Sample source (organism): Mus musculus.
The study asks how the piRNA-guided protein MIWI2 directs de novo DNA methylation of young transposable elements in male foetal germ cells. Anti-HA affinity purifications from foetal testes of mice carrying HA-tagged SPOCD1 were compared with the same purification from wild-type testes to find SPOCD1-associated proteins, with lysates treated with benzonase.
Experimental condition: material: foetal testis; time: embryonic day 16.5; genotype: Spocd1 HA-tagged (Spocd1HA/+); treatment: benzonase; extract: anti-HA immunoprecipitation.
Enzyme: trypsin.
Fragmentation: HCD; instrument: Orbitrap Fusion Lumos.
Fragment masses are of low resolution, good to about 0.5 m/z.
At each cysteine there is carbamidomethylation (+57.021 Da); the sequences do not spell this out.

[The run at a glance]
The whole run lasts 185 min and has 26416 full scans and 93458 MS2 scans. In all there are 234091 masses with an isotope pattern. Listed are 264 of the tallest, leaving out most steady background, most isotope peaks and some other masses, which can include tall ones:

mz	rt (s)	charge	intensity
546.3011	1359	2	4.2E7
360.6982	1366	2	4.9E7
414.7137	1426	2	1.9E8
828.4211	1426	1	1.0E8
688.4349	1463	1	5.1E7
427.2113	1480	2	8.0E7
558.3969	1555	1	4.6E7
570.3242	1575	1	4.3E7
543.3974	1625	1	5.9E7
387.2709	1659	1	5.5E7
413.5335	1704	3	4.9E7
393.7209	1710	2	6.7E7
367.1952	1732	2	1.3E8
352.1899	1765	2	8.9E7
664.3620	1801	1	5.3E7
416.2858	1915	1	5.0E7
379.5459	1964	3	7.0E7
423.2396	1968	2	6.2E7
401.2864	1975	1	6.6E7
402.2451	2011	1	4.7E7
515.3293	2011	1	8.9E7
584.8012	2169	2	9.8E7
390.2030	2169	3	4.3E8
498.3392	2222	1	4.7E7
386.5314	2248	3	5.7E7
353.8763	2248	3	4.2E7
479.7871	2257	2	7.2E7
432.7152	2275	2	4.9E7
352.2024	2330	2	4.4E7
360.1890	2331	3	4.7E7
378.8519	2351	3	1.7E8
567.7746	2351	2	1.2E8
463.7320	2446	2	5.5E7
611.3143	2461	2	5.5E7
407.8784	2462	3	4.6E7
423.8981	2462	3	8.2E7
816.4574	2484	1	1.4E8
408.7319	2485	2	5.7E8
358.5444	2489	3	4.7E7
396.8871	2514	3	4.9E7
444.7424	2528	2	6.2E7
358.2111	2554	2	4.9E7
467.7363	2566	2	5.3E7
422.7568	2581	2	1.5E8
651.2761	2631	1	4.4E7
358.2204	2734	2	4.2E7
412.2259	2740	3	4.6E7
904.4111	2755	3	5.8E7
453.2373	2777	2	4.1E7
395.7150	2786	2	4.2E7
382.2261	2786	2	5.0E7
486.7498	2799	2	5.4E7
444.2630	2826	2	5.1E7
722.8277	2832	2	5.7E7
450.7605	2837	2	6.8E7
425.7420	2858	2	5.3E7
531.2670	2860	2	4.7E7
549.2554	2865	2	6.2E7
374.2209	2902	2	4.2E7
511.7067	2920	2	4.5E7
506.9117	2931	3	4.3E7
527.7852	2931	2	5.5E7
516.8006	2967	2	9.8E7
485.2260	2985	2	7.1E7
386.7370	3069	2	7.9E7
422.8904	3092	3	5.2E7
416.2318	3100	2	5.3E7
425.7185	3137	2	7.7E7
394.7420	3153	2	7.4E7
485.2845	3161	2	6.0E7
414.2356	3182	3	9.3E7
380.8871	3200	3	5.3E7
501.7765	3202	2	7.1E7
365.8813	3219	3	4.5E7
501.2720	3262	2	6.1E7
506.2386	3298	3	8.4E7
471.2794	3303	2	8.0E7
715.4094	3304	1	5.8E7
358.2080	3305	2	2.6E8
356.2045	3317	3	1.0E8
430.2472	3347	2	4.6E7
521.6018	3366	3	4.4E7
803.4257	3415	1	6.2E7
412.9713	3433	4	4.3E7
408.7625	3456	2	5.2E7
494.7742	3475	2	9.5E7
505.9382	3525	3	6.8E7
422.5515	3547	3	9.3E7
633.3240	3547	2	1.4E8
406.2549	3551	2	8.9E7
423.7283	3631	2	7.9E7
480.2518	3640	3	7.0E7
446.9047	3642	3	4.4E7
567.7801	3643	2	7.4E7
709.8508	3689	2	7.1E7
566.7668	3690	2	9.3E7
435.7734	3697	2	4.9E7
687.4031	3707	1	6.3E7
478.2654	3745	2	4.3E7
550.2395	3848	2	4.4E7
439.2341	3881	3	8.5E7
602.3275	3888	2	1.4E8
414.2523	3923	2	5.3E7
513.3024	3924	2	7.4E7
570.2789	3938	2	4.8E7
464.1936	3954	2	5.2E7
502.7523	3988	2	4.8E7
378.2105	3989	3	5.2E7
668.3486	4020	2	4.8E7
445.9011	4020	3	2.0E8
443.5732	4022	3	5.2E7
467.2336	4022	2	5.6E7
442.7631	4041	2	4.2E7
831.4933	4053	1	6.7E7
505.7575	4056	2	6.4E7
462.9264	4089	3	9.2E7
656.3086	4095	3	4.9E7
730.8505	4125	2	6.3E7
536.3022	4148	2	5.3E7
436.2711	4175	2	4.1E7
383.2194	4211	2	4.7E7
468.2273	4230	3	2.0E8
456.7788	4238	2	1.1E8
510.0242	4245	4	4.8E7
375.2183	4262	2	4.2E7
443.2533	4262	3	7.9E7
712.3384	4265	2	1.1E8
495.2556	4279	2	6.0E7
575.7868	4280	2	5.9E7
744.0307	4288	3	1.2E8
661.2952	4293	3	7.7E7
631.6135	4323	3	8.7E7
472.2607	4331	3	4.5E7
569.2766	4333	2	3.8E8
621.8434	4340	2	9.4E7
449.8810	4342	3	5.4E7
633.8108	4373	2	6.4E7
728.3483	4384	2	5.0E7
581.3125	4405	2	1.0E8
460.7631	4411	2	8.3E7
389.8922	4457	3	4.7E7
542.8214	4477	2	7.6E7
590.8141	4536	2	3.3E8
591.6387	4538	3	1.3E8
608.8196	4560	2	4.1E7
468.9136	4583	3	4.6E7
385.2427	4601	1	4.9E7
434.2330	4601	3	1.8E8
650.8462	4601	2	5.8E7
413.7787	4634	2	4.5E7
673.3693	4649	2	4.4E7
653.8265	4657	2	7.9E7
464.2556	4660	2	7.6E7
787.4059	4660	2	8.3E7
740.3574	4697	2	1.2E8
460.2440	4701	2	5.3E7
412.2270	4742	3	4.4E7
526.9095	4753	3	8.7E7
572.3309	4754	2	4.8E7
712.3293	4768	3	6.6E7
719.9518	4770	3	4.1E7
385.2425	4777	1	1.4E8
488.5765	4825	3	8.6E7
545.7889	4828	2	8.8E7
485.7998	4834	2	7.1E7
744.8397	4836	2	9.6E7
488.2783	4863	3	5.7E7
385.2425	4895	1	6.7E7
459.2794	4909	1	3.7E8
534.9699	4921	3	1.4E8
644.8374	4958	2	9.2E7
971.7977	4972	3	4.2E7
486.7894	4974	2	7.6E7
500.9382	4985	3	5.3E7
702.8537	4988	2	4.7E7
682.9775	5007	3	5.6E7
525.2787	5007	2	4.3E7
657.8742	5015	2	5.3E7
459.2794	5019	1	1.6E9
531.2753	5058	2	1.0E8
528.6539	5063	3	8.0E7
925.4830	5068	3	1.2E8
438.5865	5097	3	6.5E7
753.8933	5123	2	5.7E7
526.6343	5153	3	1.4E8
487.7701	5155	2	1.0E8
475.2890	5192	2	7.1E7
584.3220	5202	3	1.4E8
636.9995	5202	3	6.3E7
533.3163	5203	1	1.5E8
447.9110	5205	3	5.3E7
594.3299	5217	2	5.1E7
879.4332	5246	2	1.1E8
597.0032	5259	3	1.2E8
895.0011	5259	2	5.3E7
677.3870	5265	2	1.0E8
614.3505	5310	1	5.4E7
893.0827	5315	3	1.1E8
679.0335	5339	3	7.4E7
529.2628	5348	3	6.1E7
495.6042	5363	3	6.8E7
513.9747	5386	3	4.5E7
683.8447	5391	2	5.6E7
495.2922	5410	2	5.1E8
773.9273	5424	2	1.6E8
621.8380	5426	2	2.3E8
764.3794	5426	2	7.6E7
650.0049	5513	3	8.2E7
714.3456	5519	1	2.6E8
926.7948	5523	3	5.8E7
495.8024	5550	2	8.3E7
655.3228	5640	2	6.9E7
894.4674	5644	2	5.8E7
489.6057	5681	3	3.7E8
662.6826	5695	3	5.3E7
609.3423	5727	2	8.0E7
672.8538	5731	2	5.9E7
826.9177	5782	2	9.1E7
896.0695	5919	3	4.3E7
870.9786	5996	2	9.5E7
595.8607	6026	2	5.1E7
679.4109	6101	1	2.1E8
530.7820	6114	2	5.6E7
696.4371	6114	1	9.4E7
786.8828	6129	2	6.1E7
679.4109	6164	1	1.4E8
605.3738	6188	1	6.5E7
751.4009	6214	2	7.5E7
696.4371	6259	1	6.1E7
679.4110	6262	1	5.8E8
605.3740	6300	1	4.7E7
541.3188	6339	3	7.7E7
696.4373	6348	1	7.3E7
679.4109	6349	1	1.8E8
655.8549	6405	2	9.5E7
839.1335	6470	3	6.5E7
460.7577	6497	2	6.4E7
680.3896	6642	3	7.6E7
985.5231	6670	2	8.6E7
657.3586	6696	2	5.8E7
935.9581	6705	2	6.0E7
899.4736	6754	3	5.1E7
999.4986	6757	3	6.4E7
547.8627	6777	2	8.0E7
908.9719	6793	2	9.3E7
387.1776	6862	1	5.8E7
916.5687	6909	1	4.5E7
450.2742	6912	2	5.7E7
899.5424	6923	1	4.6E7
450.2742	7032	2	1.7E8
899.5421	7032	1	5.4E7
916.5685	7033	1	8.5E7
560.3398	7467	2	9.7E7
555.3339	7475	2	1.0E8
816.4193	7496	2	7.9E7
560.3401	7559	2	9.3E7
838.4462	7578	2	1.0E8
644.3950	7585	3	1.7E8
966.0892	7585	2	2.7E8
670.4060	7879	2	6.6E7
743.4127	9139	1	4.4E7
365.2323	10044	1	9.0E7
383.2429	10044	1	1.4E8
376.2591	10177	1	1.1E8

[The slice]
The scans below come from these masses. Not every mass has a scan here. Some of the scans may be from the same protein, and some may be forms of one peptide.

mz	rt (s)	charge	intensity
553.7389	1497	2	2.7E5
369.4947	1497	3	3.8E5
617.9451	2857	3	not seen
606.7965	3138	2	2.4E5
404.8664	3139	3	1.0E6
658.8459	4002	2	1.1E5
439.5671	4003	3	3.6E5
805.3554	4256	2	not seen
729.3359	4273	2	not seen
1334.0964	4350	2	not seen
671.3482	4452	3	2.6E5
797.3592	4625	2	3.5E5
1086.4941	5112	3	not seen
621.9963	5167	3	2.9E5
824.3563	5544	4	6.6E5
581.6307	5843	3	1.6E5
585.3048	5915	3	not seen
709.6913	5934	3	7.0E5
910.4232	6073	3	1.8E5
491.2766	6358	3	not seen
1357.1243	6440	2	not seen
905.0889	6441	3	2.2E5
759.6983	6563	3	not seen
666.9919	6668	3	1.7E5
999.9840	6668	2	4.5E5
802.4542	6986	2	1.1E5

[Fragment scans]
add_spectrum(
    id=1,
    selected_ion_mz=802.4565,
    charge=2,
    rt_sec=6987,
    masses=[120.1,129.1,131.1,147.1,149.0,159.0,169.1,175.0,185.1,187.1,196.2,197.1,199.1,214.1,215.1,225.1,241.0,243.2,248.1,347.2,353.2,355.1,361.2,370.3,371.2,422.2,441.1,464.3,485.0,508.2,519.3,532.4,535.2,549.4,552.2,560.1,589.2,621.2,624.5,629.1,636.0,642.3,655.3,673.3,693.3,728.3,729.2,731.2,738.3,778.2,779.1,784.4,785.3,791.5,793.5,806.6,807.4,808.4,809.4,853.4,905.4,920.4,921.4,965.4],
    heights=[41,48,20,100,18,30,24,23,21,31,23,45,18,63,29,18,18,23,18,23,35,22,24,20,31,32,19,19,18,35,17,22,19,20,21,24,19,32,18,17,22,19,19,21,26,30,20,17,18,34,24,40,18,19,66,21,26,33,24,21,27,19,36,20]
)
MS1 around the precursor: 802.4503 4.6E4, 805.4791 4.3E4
Peptide candidates:
1. QIQSLENGILFLTK | confident, 99%
Assigned peaks:
ion	m/z
y_1	147.1
prec-H2O++	793.5
a_2	214.1
y_1-H2O	129.1
imm F	120.1
y_4	508.2
b_3-NH3	353.2
y_5	621.2
y_8	905.4
y_3	361.2
b_5-H2O	552.2
b_8-NH3	853.4
b_3	370.3
b_9-H2O	965.4
y_7	791.5
b_2-NH3	225.1
y_2	248.1

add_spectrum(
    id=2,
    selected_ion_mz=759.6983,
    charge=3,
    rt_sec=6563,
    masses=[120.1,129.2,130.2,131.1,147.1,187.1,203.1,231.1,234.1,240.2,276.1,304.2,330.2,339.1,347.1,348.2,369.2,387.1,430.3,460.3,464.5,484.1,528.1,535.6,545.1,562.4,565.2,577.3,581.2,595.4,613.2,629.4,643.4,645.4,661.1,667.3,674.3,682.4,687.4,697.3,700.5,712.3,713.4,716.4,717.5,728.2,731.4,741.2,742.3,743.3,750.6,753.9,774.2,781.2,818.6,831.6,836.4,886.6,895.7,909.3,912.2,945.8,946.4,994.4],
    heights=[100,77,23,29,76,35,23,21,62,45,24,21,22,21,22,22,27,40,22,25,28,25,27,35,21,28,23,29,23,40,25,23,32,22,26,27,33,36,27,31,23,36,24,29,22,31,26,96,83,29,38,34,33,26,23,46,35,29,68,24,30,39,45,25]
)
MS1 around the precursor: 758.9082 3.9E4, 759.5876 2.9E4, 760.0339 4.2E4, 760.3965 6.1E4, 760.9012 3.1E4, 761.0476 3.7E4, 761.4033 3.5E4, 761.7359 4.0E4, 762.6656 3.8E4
Peptide candidates:
1. (pyro)-QKFTQDDYDRFENFLISK | confident, 99%
Assigned peaks:
ion	m/z
imm F	120.1
y_1-H2O	129.2
y_1	147.1
y_14++	895.7
y_2	234.1
y_13++	831.6
y_15++	946.4
b_2	240.2
b_3	387.1
prec-H2O+++	753.9
y_12++	774.2
y_11++	716.4
y_14-H2O++	886.6
y_9++	577.3
b_3-H2O	369.2
b_6	731.4
y_4	460.3
b_14++	909.3
y_3	347.1
y_3-NH3	330.2
y_5++	304.2

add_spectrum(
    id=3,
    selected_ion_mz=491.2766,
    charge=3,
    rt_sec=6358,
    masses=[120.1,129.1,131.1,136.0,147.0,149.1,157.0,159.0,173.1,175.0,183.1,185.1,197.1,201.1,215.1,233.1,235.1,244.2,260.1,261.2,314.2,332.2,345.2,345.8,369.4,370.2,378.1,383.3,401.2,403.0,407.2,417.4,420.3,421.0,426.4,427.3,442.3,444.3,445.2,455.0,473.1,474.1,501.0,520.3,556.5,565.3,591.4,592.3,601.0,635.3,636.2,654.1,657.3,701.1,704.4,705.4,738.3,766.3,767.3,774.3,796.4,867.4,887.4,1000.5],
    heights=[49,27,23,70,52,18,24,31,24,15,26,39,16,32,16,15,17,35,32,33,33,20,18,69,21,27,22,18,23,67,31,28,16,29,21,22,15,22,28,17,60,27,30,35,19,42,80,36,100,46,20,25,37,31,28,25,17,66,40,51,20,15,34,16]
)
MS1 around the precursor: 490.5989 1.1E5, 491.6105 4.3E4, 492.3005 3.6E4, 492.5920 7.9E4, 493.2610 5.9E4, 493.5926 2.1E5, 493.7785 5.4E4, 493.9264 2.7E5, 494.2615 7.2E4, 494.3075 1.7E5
Peptide candidates:
1. ASLAELISKEWPK | confident, 99%
Assigned peaks:
ion	m/z
y_10++	601.0
y_1	147.0
y_6	774.3
y_9++	565.3
y_11++	657.3
y_2	244.2
y_7	887.4
y_12++	701.1
y_8++	501.0
y_1-H2O	129.1
a_2	131.1
y_10+++	401.2
y_7++	444.3
y_8	1000.5

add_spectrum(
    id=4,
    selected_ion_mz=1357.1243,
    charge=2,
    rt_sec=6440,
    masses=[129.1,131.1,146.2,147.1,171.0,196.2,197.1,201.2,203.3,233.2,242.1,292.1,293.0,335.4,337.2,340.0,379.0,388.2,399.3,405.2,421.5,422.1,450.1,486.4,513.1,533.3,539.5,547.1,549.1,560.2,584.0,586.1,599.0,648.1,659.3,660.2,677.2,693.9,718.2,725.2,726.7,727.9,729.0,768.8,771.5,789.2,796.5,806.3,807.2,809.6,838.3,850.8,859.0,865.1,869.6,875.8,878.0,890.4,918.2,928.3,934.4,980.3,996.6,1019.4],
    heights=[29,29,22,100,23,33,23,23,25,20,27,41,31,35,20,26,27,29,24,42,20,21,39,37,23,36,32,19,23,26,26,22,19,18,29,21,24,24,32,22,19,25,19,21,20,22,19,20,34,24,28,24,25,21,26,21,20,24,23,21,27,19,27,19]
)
Peptide candidates:
1. QLYQCLETISGNEELQEQVDGMK with an M+1 precursor | leaning, 80%
2. QLYQCLETISGN(deam)EELQEQVDGMK | doubtful, 5%
3. something else | doubtful, 15%
Deamidation and a 13C precursor both add about 1 Da.
Assigned peaks for the first candidate:
ion	m/z
y_1	147.1
b_3	405.2
y_4	450.1
b_4	533.3
y_6-H2O	659.3
b_3-NH3	388.2
y_1-H2O	129.1
b_2	242.1
y_8	934.4
y_6	677.2
y_7 or b_6	806.3
b_8-NH3	1019.4

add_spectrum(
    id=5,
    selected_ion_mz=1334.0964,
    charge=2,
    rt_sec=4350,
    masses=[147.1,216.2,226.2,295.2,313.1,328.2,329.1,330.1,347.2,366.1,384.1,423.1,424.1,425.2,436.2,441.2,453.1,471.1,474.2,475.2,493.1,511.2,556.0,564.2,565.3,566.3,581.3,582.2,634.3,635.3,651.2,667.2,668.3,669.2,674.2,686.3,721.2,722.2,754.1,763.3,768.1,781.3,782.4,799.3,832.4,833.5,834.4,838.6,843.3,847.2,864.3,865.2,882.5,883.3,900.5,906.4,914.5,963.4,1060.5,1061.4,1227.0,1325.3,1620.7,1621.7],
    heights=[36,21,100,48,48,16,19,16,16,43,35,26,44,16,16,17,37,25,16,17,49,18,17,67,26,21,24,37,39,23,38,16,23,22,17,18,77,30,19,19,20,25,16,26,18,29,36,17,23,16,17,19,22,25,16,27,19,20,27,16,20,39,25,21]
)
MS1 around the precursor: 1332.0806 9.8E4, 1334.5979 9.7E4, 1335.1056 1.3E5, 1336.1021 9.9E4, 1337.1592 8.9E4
Peptide candidates:
1. QSPQSASLTFGEGTESPGGQSCQQAK | confident, 99%
Assigned peaks:
ion	m/z
y_6	721.2
b_3	313.1
b_3-H2O	295.2
b_4-NH3	424.1
y_5	634.3
prec-H2O++	1325.3
b_6-NH3	582.2
y_1	147.1
y_6 iso1	722.2
y_10	1060.5
y_8	906.4
b_8	799.3
b_8-H2O	781.3
b_9-NH3	883.3
y_16	1620.7
b_6-H2O	581.3
b_7-H2O	668.3
b_9-H2O	882.5
y_16 iso1	1621.7
b_2	216.2
y_24++	1227.0
y_9	963.4
y_3-NH3	329.1
b_7	686.3
b_5-NH3	511.2
b_4	441.2
b_4-NH3 iso1	425.2
y_4	474.2
y_10 iso1	1061.4
b_9	900.5
y_3-H2O	328.2

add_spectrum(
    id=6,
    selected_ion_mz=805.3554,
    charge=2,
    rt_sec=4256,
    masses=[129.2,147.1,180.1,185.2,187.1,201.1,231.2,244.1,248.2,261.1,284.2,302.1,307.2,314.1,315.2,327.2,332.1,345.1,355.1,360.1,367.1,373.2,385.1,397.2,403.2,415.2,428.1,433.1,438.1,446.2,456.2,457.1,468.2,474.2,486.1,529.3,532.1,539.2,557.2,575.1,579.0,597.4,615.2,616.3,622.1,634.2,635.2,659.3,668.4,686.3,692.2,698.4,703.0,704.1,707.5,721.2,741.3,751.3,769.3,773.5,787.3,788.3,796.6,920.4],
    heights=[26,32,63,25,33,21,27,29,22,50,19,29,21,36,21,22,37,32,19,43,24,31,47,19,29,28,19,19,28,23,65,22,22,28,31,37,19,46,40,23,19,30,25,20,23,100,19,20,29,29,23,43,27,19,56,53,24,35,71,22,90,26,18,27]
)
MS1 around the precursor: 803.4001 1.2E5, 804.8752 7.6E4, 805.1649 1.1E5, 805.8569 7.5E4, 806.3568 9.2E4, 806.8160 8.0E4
Peptide candidates:
1. LM(ox)VAACNLSPDDCK | confident, 99%
Assigned peaks:
ion	m/z
y_5	634.2
y_6	721.2
b_2	261.1
b_3	360.1
a_3	332.1
y_1	147.1
a_4	403.2
a_5	474.2
y_1-H2O	129.2
y_2	307.2
y_5 iso1	635.2
prec-H2O++	796.6

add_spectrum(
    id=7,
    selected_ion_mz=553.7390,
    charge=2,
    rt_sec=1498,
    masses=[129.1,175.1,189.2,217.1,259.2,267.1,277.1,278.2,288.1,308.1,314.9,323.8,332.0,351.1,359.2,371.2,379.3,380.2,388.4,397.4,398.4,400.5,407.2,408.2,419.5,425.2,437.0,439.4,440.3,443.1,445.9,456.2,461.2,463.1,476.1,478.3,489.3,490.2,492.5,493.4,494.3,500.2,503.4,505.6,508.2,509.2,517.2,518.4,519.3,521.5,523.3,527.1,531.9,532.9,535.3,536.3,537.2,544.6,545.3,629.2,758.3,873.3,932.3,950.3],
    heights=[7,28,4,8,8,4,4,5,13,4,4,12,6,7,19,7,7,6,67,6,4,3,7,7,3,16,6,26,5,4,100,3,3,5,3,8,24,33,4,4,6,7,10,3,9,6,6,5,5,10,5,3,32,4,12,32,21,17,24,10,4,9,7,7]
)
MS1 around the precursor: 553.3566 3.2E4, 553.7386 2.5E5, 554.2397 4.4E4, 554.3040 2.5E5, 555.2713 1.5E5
Peptide candidates:
1. TDDEEEGRR | confident, 99%
Assigned peaks:
ion	m/z
y_7++	445.9
y_3 or y_6++	388.4
y_1	175.1
prec-H2O++	544.6
y_5++	323.8
y_8++	503.4
y_5-NH3	629.2
y_7-NH3	873.3
y_4++	259.2
b_2	217.1
b_8	932.3
y_4-NH3	500.2
y_3-NH3	371.2
y_4	517.2
b_3	332.0
a_2	189.2
b_4-H2O	443.1
b_4	461.2

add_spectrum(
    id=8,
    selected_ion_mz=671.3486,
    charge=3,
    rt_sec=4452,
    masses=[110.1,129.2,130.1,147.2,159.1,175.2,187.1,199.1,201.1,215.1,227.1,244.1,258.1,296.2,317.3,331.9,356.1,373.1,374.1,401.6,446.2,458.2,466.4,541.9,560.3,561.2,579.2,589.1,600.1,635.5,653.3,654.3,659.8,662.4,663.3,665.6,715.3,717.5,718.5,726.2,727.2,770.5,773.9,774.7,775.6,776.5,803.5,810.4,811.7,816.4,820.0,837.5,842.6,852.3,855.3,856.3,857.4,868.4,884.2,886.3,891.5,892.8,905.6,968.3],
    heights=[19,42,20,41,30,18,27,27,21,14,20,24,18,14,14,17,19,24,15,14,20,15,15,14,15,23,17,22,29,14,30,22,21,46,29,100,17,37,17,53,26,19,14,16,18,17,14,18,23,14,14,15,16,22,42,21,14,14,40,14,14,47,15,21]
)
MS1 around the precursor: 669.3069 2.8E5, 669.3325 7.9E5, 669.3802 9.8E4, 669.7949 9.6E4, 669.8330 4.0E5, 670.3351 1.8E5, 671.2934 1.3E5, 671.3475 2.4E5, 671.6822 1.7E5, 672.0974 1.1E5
Peptide candidates:
1. TLNHLDISSNDLKDEGLK | confident, 99%
Assigned peaks:
ion	m/z
prec-H2O+++	665.6
b_13++	726.2
b_12++	662.4
y_1-H2O	129.2
y_1	147.2
y_13++	717.5
y_3++	159.1
b_12-H2O++	653.3
a_2	187.1
y_5	561.2
y_12++	659.8
y_4	446.2
imm H	110.1
b_5	579.2
y_15++	842.6
b_4	466.4
y_14++	773.9
y_3	317.3
b_2	215.1

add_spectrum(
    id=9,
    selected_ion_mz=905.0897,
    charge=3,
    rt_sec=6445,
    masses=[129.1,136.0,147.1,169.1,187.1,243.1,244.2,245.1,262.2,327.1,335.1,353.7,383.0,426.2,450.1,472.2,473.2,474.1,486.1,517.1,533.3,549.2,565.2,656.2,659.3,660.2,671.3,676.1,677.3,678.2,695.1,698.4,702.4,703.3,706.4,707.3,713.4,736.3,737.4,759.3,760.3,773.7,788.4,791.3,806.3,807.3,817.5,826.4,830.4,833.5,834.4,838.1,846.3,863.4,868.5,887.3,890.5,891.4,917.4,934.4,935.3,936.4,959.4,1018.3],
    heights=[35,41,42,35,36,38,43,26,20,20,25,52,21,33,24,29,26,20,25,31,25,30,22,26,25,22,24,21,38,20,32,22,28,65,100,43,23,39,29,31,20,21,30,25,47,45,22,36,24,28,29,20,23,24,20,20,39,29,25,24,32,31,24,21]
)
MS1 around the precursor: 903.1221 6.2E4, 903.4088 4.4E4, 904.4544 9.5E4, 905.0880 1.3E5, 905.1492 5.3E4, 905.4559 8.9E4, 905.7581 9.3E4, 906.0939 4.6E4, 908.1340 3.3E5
Peptide candidates:
1. QLYQCLETISGNEELQEQVDGMK with an M+1 precursor | leaning, 80%
2. Q(deam)LYQCLETISGNEELQEQVDGMK | doubtful, 5%
Deamidation and a 13C precursor both add about 1 Da.
Assigned peaks for the first candidate:
ion	m/z
y_7 or b_6	806.3
y_1	147.1
imm Y	136.0
y_6	677.3
y_1-H2O	129.1
b_7	935.3
b_6-H2O or y_7-H2O	788.4
y_5	549.2
b_14++	833.5
b_7-H2O or y_8-NH3	917.4
b_4	533.3
y_6-H2O	659.3
y_3	335.1
y_8	934.4
y_4	450.1
y_6 iso1	678.2

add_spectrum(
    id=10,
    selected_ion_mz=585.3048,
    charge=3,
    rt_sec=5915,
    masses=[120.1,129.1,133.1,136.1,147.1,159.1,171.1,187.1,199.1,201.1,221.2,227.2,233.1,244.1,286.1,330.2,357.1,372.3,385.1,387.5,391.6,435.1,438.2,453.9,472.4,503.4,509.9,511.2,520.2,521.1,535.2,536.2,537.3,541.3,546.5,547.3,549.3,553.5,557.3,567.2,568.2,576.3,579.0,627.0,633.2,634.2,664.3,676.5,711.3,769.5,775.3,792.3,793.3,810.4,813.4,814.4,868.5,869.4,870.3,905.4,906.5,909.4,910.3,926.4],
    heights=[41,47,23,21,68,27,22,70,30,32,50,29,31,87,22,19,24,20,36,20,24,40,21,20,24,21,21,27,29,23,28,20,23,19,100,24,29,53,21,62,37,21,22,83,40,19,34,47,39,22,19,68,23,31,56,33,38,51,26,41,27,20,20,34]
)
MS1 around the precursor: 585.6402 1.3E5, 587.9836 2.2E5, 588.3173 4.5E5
Peptide candidates:
1. ESGEVFSIIQEYKPK | confident, 99%
Assigned peaks:
ion	m/z
y_2	244.1
y_10++	627.0
y_6	792.3
y_1	147.1
y_14++	813.4
y_9++	553.5
y_11++	676.5
y_1-H2O	129.1
y_7	905.4
imm F	120.1
b_4-H2O	385.1
y_5	664.3
y_4	535.2
y_7 iso1	906.5
y_6 iso1	793.3
y_13++	769.5
y_8++	509.9
imm Y	136.1
y_3	372.3
y_6-NH3	775.3

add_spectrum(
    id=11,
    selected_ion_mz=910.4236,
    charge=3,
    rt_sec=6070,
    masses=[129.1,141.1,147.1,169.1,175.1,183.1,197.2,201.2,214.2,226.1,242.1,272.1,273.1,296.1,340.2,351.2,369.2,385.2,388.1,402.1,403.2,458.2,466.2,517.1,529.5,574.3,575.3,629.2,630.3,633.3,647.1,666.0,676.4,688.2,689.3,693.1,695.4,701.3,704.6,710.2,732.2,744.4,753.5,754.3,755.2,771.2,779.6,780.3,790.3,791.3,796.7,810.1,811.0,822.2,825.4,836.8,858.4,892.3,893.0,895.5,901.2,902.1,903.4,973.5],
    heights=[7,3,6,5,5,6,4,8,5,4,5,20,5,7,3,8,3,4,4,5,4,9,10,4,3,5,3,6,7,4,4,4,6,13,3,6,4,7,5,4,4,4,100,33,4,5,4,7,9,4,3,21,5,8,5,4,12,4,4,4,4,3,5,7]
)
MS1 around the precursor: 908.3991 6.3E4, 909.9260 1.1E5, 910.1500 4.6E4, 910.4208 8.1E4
Peptide candidates:
1. QLYQCLETISGNEELQEQVDGM(ox)K with an M+1 precursor | leaning, 65%
2. something else | doubtful, 35%
Assigned peaks:
ion	m/z
y_4	466.2
y_14++	790.3
y_7	822.2
y_3	351.2
y_1	147.1
b_2	242.1
b_3-NH3	388.1

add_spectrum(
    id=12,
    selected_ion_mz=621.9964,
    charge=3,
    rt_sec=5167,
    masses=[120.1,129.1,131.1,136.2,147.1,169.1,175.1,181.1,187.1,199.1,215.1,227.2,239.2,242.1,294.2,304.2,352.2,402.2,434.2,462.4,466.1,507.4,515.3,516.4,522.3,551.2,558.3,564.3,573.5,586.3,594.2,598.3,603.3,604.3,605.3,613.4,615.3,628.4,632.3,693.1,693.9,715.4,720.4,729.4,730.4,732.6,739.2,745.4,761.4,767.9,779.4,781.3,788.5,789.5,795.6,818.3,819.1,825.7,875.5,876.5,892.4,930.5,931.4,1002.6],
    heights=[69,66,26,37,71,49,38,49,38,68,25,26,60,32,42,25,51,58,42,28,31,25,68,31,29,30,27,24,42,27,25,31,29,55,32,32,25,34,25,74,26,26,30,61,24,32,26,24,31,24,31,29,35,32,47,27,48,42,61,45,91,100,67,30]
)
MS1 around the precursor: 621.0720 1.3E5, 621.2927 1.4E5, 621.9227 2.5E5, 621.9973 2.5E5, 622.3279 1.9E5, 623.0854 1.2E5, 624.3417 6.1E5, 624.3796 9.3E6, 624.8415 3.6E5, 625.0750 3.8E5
Peptide candidates:
1. LTANKDFQASCLLGVAR | confident, 99%
Assigned peaks:
ion	m/z
imm F	120.1
y_5	515.3
y_8	875.5
y_4	402.2
y_15++	825.7
a_2	187.1
y_1	175.1
y_7	788.5
y_6	628.4
y_5 iso1	516.4
b_2	215.1
a_6	615.3

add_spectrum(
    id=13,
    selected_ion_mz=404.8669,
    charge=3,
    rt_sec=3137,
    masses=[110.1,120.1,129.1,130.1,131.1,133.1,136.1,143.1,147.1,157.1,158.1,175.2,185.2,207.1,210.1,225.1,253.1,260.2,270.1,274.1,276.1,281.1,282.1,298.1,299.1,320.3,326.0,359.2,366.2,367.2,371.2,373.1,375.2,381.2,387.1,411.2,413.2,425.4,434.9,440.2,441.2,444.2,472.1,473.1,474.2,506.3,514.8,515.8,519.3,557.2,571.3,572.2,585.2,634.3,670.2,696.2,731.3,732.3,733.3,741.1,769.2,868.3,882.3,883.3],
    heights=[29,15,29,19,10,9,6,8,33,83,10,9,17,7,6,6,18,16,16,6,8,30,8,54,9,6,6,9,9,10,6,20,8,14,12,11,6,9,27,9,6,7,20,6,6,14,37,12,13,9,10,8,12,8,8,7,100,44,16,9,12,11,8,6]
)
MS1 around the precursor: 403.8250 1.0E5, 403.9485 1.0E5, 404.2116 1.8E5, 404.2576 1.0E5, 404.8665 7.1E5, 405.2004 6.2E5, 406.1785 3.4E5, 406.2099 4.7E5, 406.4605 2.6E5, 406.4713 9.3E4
Peptide candidates:
1. ALCHPDCVLK | confident, 99%
Assigned peaks:
ion	m/z
y_6	731.3
a_2	157.1
y_6 iso1	732.3
y_8++	514.8
y_1	147.1
b_5-H2O++	281.1
imm H	110.1
y_7++	434.9
b_2	185.2
y_2	260.2
y_4	519.3
y_7	868.3
y_9++	571.3
y_3	359.2
y_6++	366.2
y_5	634.3

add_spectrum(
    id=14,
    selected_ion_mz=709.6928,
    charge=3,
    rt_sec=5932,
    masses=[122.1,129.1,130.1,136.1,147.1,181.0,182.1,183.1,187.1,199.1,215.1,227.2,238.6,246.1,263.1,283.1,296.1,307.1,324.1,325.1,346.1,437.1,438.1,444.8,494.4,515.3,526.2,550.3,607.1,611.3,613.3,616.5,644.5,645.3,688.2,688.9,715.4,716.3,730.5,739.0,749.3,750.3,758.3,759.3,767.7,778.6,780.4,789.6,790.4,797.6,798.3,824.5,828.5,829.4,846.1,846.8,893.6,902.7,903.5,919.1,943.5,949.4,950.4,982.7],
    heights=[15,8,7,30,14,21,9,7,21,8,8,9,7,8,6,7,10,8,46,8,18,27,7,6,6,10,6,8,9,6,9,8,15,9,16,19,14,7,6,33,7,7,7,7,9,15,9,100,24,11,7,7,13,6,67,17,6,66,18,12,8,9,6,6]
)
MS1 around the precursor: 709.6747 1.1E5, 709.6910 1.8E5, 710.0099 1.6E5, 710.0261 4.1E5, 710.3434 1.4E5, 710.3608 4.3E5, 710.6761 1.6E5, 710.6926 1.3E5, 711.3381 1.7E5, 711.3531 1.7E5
Peptide candidates:
1. YCLITTSGCQDLAEVLRK | confident, 99%
Assigned peaks:
ion	m/z
y_14++	789.6
y_15++	846.1
y_16++	902.7
b_2	324.1
y_13++	739.0
imm Y	136.1
b_3	437.1
y_5	644.5
y_1	147.1
y_6	715.4
y_7	828.5
a_2	296.1
y_4	515.3
y_14-H2O++	780.4
y_8	943.5
y_1-H2O	129.1
b_4	550.3
y_10++	616.5
b_3 iso1	438.1
y_6 iso1	716.3
y_16-H2O++	893.6
y_7 iso1	829.4

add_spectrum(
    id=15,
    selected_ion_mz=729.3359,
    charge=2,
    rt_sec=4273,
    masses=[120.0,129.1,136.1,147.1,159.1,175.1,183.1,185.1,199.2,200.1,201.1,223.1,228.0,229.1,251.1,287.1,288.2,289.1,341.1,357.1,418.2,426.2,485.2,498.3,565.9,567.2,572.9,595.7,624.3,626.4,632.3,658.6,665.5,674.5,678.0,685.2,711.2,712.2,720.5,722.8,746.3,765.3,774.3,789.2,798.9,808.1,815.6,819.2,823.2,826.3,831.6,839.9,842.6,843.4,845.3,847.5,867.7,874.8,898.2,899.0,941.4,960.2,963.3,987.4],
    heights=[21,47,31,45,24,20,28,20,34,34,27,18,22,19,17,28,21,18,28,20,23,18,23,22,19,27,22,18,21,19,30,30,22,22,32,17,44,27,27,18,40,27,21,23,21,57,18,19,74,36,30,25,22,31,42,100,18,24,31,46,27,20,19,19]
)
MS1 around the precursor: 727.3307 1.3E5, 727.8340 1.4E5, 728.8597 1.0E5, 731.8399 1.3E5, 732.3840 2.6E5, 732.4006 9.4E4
Peptide candidates:
1. YSSFQVNGGDDIR | confident, 99%
Assigned peaks:
ion	m/z
y_8	845.3
y_7	746.3
b_7	826.3
y_6	632.3
prec-H2O++	720.5
b_4	485.2
imm F	120.0
y_1	175.1
a_2	223.1
b_2	251.1

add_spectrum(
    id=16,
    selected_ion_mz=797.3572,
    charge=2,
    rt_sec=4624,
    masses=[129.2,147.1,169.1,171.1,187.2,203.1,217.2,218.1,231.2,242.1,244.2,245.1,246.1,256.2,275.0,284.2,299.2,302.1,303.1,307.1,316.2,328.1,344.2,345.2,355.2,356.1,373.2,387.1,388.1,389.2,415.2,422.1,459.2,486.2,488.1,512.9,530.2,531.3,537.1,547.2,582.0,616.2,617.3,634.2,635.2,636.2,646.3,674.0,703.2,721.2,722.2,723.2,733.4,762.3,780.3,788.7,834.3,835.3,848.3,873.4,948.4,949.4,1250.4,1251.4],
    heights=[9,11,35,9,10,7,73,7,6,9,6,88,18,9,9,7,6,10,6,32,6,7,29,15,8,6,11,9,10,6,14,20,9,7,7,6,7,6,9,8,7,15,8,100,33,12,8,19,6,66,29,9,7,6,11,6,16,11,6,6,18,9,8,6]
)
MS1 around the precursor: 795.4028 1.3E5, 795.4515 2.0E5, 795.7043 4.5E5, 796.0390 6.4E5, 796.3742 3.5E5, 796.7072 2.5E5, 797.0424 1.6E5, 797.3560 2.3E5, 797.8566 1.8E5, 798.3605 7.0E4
Against scan 6, the neutral mass is about 16.00 Da lighter. Shared peaks include that scan's y_1, y_2, y_5 and y_6. Moved by the same mass: scan 6's b_2 to 245.1, b_3 to 344.2.
Peptide candidates:
1. LMVAACNLSPDDCK | confident, 99%
Assigned peaks:
ion	m/z
y_5	634.2
b_2	245.1
a_2	217.2
y_6	721.2
y_5 iso1	635.2
y_2	307.1
y_6 iso1	722.2
b_3	344.2
y_3	422.1
y_8	948.4
y_7	834.3
y_5-H2O	616.2
b_4	415.2
y_7 iso1	835.3
y_1	147.1
a_4	387.1
y_8 iso1	949.4
y_4	537.1
y_11	1250.4
b_6	646.3
b_5	486.2
y_6-H2O	703.2
y_11 iso1	1251.4
b_8	873.4
a_3	316.2

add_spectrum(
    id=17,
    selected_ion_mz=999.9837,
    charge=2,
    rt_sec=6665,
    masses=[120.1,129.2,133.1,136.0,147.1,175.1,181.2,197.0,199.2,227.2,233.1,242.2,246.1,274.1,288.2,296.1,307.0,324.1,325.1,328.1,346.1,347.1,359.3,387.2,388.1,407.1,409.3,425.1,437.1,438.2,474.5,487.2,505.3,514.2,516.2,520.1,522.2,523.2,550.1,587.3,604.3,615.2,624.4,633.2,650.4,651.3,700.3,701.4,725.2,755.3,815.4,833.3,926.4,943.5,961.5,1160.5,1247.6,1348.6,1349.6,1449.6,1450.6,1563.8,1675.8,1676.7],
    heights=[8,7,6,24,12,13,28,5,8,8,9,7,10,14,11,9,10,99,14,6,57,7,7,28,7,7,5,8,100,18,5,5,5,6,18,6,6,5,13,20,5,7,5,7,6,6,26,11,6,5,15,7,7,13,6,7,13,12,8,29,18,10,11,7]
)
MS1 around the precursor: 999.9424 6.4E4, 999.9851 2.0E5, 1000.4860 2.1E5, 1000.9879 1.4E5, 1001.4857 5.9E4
Compared with scan 14, this peptide measures about 128.10 Da lighter. Recurring here: scan 14's b_2, b_3 and b_4. Shifted by that mass: scan 14's y_4 to 387.2 (y_3 here), y_5 to 516.2 (y_4 here), y_6 to 587.3 (y_5 here), y_7 to 700.3 (y_6 here), y_8 to 815.4 (y_7 here).
Peptide candidates:
1. YCLITTSGCQDLAEVLR | confident, 99%
Assigned peaks:
ion	m/z
b_3	437.1
b_2	324.1
y_13	1449.6
y_3	387.2
y_6	700.3
y_5	587.3
y_13 iso1	1450.6
y_4	516.2
b_3 iso1	438.2
y_7	815.4
y_8	943.5
b_4	550.1
y_1	175.1
y_11	1247.6
y_12	1348.6
y_15	1675.8
y_2	288.2
y_6 iso1	701.4
b_2-NH3	307.0
a_2	296.1
y_12 iso1	1349.6
y_15 iso1	1676.7
y_8-NH3	926.4
b_5-H2O	633.2
y_3 iso1	388.1
y_10	1160.5
a_4	522.2
y_13++	725.2
b_5	651.3
a_3	409.3
y_11++	624.4

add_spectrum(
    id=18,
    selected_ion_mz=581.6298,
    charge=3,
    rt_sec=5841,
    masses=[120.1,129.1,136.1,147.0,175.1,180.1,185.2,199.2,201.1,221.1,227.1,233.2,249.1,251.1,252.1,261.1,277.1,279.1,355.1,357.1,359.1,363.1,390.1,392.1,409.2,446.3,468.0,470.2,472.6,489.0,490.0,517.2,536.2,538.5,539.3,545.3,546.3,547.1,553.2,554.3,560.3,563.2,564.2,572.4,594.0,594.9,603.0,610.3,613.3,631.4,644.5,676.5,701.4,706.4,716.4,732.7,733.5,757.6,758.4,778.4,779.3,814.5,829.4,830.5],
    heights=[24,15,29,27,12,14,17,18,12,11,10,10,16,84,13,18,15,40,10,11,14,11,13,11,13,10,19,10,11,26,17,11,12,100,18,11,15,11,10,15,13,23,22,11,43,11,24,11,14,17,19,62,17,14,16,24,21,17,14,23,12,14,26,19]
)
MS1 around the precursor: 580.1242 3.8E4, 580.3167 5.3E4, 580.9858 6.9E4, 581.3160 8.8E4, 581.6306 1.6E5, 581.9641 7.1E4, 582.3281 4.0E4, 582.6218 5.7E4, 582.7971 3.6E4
Peptide candidates:
1. DYIM(ox)EPSIFNTLKR | confident, 99%
Assigned peaks:
ion	m/z
y_9++	538.5
a_2	251.1
y_11++	676.5
y_10-H2O++	594.0
b_2	279.1
imm Y	136.1
y_10++	603.0
imm F	120.1
y_6	778.4
y_5	631.4
y_13++	814.5
y_6 iso1	779.3
y_1	175.1
b_3	392.1
y_4	517.2
y_7++	446.3

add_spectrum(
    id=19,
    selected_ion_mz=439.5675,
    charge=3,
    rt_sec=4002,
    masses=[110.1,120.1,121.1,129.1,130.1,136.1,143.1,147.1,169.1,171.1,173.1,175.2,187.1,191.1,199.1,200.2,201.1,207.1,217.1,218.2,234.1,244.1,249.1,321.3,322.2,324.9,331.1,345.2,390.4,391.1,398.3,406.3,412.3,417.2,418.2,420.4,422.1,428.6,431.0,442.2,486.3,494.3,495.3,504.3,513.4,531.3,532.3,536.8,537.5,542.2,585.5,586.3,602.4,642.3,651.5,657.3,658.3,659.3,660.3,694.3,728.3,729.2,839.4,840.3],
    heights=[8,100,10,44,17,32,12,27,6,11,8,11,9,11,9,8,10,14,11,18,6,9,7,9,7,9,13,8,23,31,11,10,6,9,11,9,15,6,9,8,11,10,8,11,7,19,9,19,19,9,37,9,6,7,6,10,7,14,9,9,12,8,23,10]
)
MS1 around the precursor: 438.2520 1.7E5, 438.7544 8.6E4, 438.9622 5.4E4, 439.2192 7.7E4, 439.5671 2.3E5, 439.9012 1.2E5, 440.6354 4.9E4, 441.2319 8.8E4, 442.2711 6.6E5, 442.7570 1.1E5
Peptide candidates:
1. FPTDKAYYIAK | confident, 99%
Assigned peaks:
ion	m/z
imm F	120.1
y_1-H2O	129.1
y_10++	585.5
imm Y	136.1
y_1	147.1
y_9++	536.8
y_2	218.2
y_3	331.1
y_6	728.3
a_2	217.1
y_8++	486.3
y_2-NH3	201.1
y_4	494.3
y_5	657.3
y_6 iso1	729.2
b_6-H2O	642.3
y_7++	428.6
b_7++	412.3

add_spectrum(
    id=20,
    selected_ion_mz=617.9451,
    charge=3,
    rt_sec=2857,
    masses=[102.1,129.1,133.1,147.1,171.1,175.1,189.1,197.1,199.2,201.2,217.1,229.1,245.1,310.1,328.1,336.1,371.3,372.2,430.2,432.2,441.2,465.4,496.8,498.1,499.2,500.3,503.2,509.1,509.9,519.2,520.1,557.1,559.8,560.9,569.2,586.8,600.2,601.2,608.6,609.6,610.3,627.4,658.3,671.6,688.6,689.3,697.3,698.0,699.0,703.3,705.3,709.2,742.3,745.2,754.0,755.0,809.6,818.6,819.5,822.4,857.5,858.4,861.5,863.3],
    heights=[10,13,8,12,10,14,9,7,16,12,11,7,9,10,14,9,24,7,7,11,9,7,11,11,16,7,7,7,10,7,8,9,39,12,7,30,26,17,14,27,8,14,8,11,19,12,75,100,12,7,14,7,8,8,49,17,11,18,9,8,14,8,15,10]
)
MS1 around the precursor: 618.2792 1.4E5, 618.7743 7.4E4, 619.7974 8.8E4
Peptide candidates:
1. ESELCDTCTEKQPVR | confident, 99%
Assigned peaks:
ion	m/z
y_11++	697.3
y_12++	754.0
y_9++	559.8
y_3	371.3
y_13++	818.6
y_4	499.2
y_1	175.1
y_7	857.5
y_5	627.4
b_3-H2O	328.1
b_8++	498.1
b_2	217.1
a_1	102.1
a_2	189.1
b_4-H2O	441.2
y_7 iso1	858.4
y_12+++	503.2
y_11+++	465.4
y_3 iso1	372.2

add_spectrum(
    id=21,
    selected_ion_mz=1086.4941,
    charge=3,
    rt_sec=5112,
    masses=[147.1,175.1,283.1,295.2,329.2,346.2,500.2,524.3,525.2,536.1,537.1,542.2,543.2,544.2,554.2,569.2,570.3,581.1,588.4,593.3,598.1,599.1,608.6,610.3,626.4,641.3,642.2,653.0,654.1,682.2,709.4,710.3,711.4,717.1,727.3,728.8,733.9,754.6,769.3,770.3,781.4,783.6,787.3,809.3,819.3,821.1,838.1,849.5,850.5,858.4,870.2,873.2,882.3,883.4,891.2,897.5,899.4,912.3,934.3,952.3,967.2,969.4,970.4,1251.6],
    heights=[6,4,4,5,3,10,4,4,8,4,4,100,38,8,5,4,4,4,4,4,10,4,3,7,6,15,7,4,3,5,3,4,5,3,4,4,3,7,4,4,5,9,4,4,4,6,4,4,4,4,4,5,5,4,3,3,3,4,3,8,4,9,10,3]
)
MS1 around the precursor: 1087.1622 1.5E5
Peptide candidates:
1. MGSSGCSGNNPVASEAGDGAQAGPGASQLVPVGNR with an M+1 precursor | fairly confident, 90%
Assigned peaks:
ion	m/z
y_5	542.2
y_5 iso1	543.2
y_6	641.3
y_3	346.2
y_12++	598.1
y_9	969.4
b_10	952.3
y_6 iso1	642.2
y_7	754.6
b_9	838.1
y_1	175.1
y_5-H2O	524.3
b_10-H2O	934.3
y_13	1251.6

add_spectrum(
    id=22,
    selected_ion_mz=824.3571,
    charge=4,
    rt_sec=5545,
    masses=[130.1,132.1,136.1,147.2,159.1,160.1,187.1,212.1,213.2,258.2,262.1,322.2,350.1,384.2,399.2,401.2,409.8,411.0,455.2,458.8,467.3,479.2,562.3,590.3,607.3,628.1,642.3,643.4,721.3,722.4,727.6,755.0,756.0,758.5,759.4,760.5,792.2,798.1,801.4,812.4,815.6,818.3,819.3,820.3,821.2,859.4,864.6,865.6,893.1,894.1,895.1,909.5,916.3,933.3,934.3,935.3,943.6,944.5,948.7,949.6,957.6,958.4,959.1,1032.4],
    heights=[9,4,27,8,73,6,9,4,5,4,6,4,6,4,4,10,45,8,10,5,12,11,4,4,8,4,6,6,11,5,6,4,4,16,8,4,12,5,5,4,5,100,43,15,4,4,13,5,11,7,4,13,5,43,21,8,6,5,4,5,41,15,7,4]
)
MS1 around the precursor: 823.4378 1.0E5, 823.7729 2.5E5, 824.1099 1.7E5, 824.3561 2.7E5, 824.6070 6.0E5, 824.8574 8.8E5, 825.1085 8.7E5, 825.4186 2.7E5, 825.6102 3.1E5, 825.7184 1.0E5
Peptide candidates:
1. TCKDLQLCHPDFPDGEYWVDPNQGCSR | confident, 98%
Assigned peaks:
ion	m/z
y_7	818.3
imm W	159.1
y_7++	409.8
y_7 iso1	819.3
y_8	933.3
b_16++	957.6
imm Y	136.1
y_8 iso1	934.3
b_12++	758.5
b_14++	864.6
y_8++	467.3
y_4	479.2
y_6	721.3
b_15++	893.1
y_5	607.3
y_7-NH3	801.4
y_8-NH3	916.3
y_6 iso1	722.4
b_7	859.4
y_9	1032.4

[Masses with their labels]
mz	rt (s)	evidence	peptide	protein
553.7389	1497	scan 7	TDDEEEGRR	Farp1
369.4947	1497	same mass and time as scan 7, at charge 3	TDDEEEGRR	Farp1
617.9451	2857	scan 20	ESELCDTCTEKQPVR	Nlrp4c
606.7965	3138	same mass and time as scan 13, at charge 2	ALCHPDCVLK	Nlrp4c (or a close relative)
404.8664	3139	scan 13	ALCHPDCVLK	Nlrp4c (or a close relative)
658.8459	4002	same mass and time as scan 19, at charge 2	FPTDKAYYIAK	Farp1
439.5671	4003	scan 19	FPTDKAYYIAK	Farp1
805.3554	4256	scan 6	LM(ox)VAACNLSPDDCK	Nlrp4c
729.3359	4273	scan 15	YSSFQVNGGDDIR	Pan2
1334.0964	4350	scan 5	QSPQSASLTFGEGTESPGGQSCQQAK	Farp1
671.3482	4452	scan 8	TLNHLDISSNDLKDEGLK	Nlrp4c
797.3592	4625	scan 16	LMVAACNLSPDDCK	Nlrp4c
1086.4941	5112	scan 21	MGSSGCSGNNPVASEAGDGAQAGPGASQLVPVGNR with an M+1 precursor	Trank1
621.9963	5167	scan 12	LTANKDFQASCLLGVAR	Trank1
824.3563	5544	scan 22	TCKDLQLCHPDFPDGEYWVDPNQGCSR	Col5a1
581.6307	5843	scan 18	DYIM(ox)EPSIFNTLKR	Nelfcd
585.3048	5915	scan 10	ESGEVFSIIQEYKPK	Trank1
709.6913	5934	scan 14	YCLITTSGCQDLAEVLRK	Nlrp4c
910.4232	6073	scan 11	QLYQCLETISGNEELQEQVDGM(ox)K with an M+1 precursor (uncertain)	Nlrp4c, if the peptide is right
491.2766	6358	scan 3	ASLAELISKEWPK	Nlrp4c
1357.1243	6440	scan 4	QLYQCLETISGNEELQEQVDGMK with an M+1 precursor (uncertain)	Nlrp4c
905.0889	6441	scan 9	QLYQCLETISGNEELQEQVDGMK with an M+1 precursor (uncertain)	Nlrp4c
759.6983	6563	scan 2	(pyro)-QKFTQDDYDRFENFLISK	Nlrp4c
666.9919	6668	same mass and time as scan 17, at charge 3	YCLITTSGCQDLAEVLR	Nlrp4c (or a close relative)
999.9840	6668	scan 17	YCLITTSGCQDLAEVLR	Nlrp4c (or a close relative)
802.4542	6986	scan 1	QIQSLENGILFLTK	Pan2

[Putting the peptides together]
- Scans 1 and 15: 2 peptides of PAN2-PAN3 deadenylation complex catalytic subunit Pan2 (Pan2, Q8BGF7). These scans cover residues 108-134 of its 1200 residues.
- Scans 2, 3, 4, 6, 8, 9, 13, 14, 16, 17 and 20: 9 peptides of NACHT, LRR and PYD domains-containing protein 4C (Nlrp4c, Q3TKR3). These scans cover residues 124-141, 198-210, 243-257, 528-550, 724-737, 769-778, 804-821 and 841-858 of its 982 residues. 2 of the peptides could also come from a close relative. Scan 11 may belong here too.
- Scans 5, 7 and 19: 3 peptides of FERM, ARHGEF and pleckstrin domain-containing protein 1 (Farp1, F8VPU2). These scans cover residues 388-413, 527-535 and 538-548 of its 1048 residues.
- Scans 10, 12 and 21: 3 peptides of TPR and ankyrin repeat-containing protein 1 (Trank1, Q8BV79). These scans cover residues 804-838, 2010-2026 and 2528-2542 of its 2999 residues.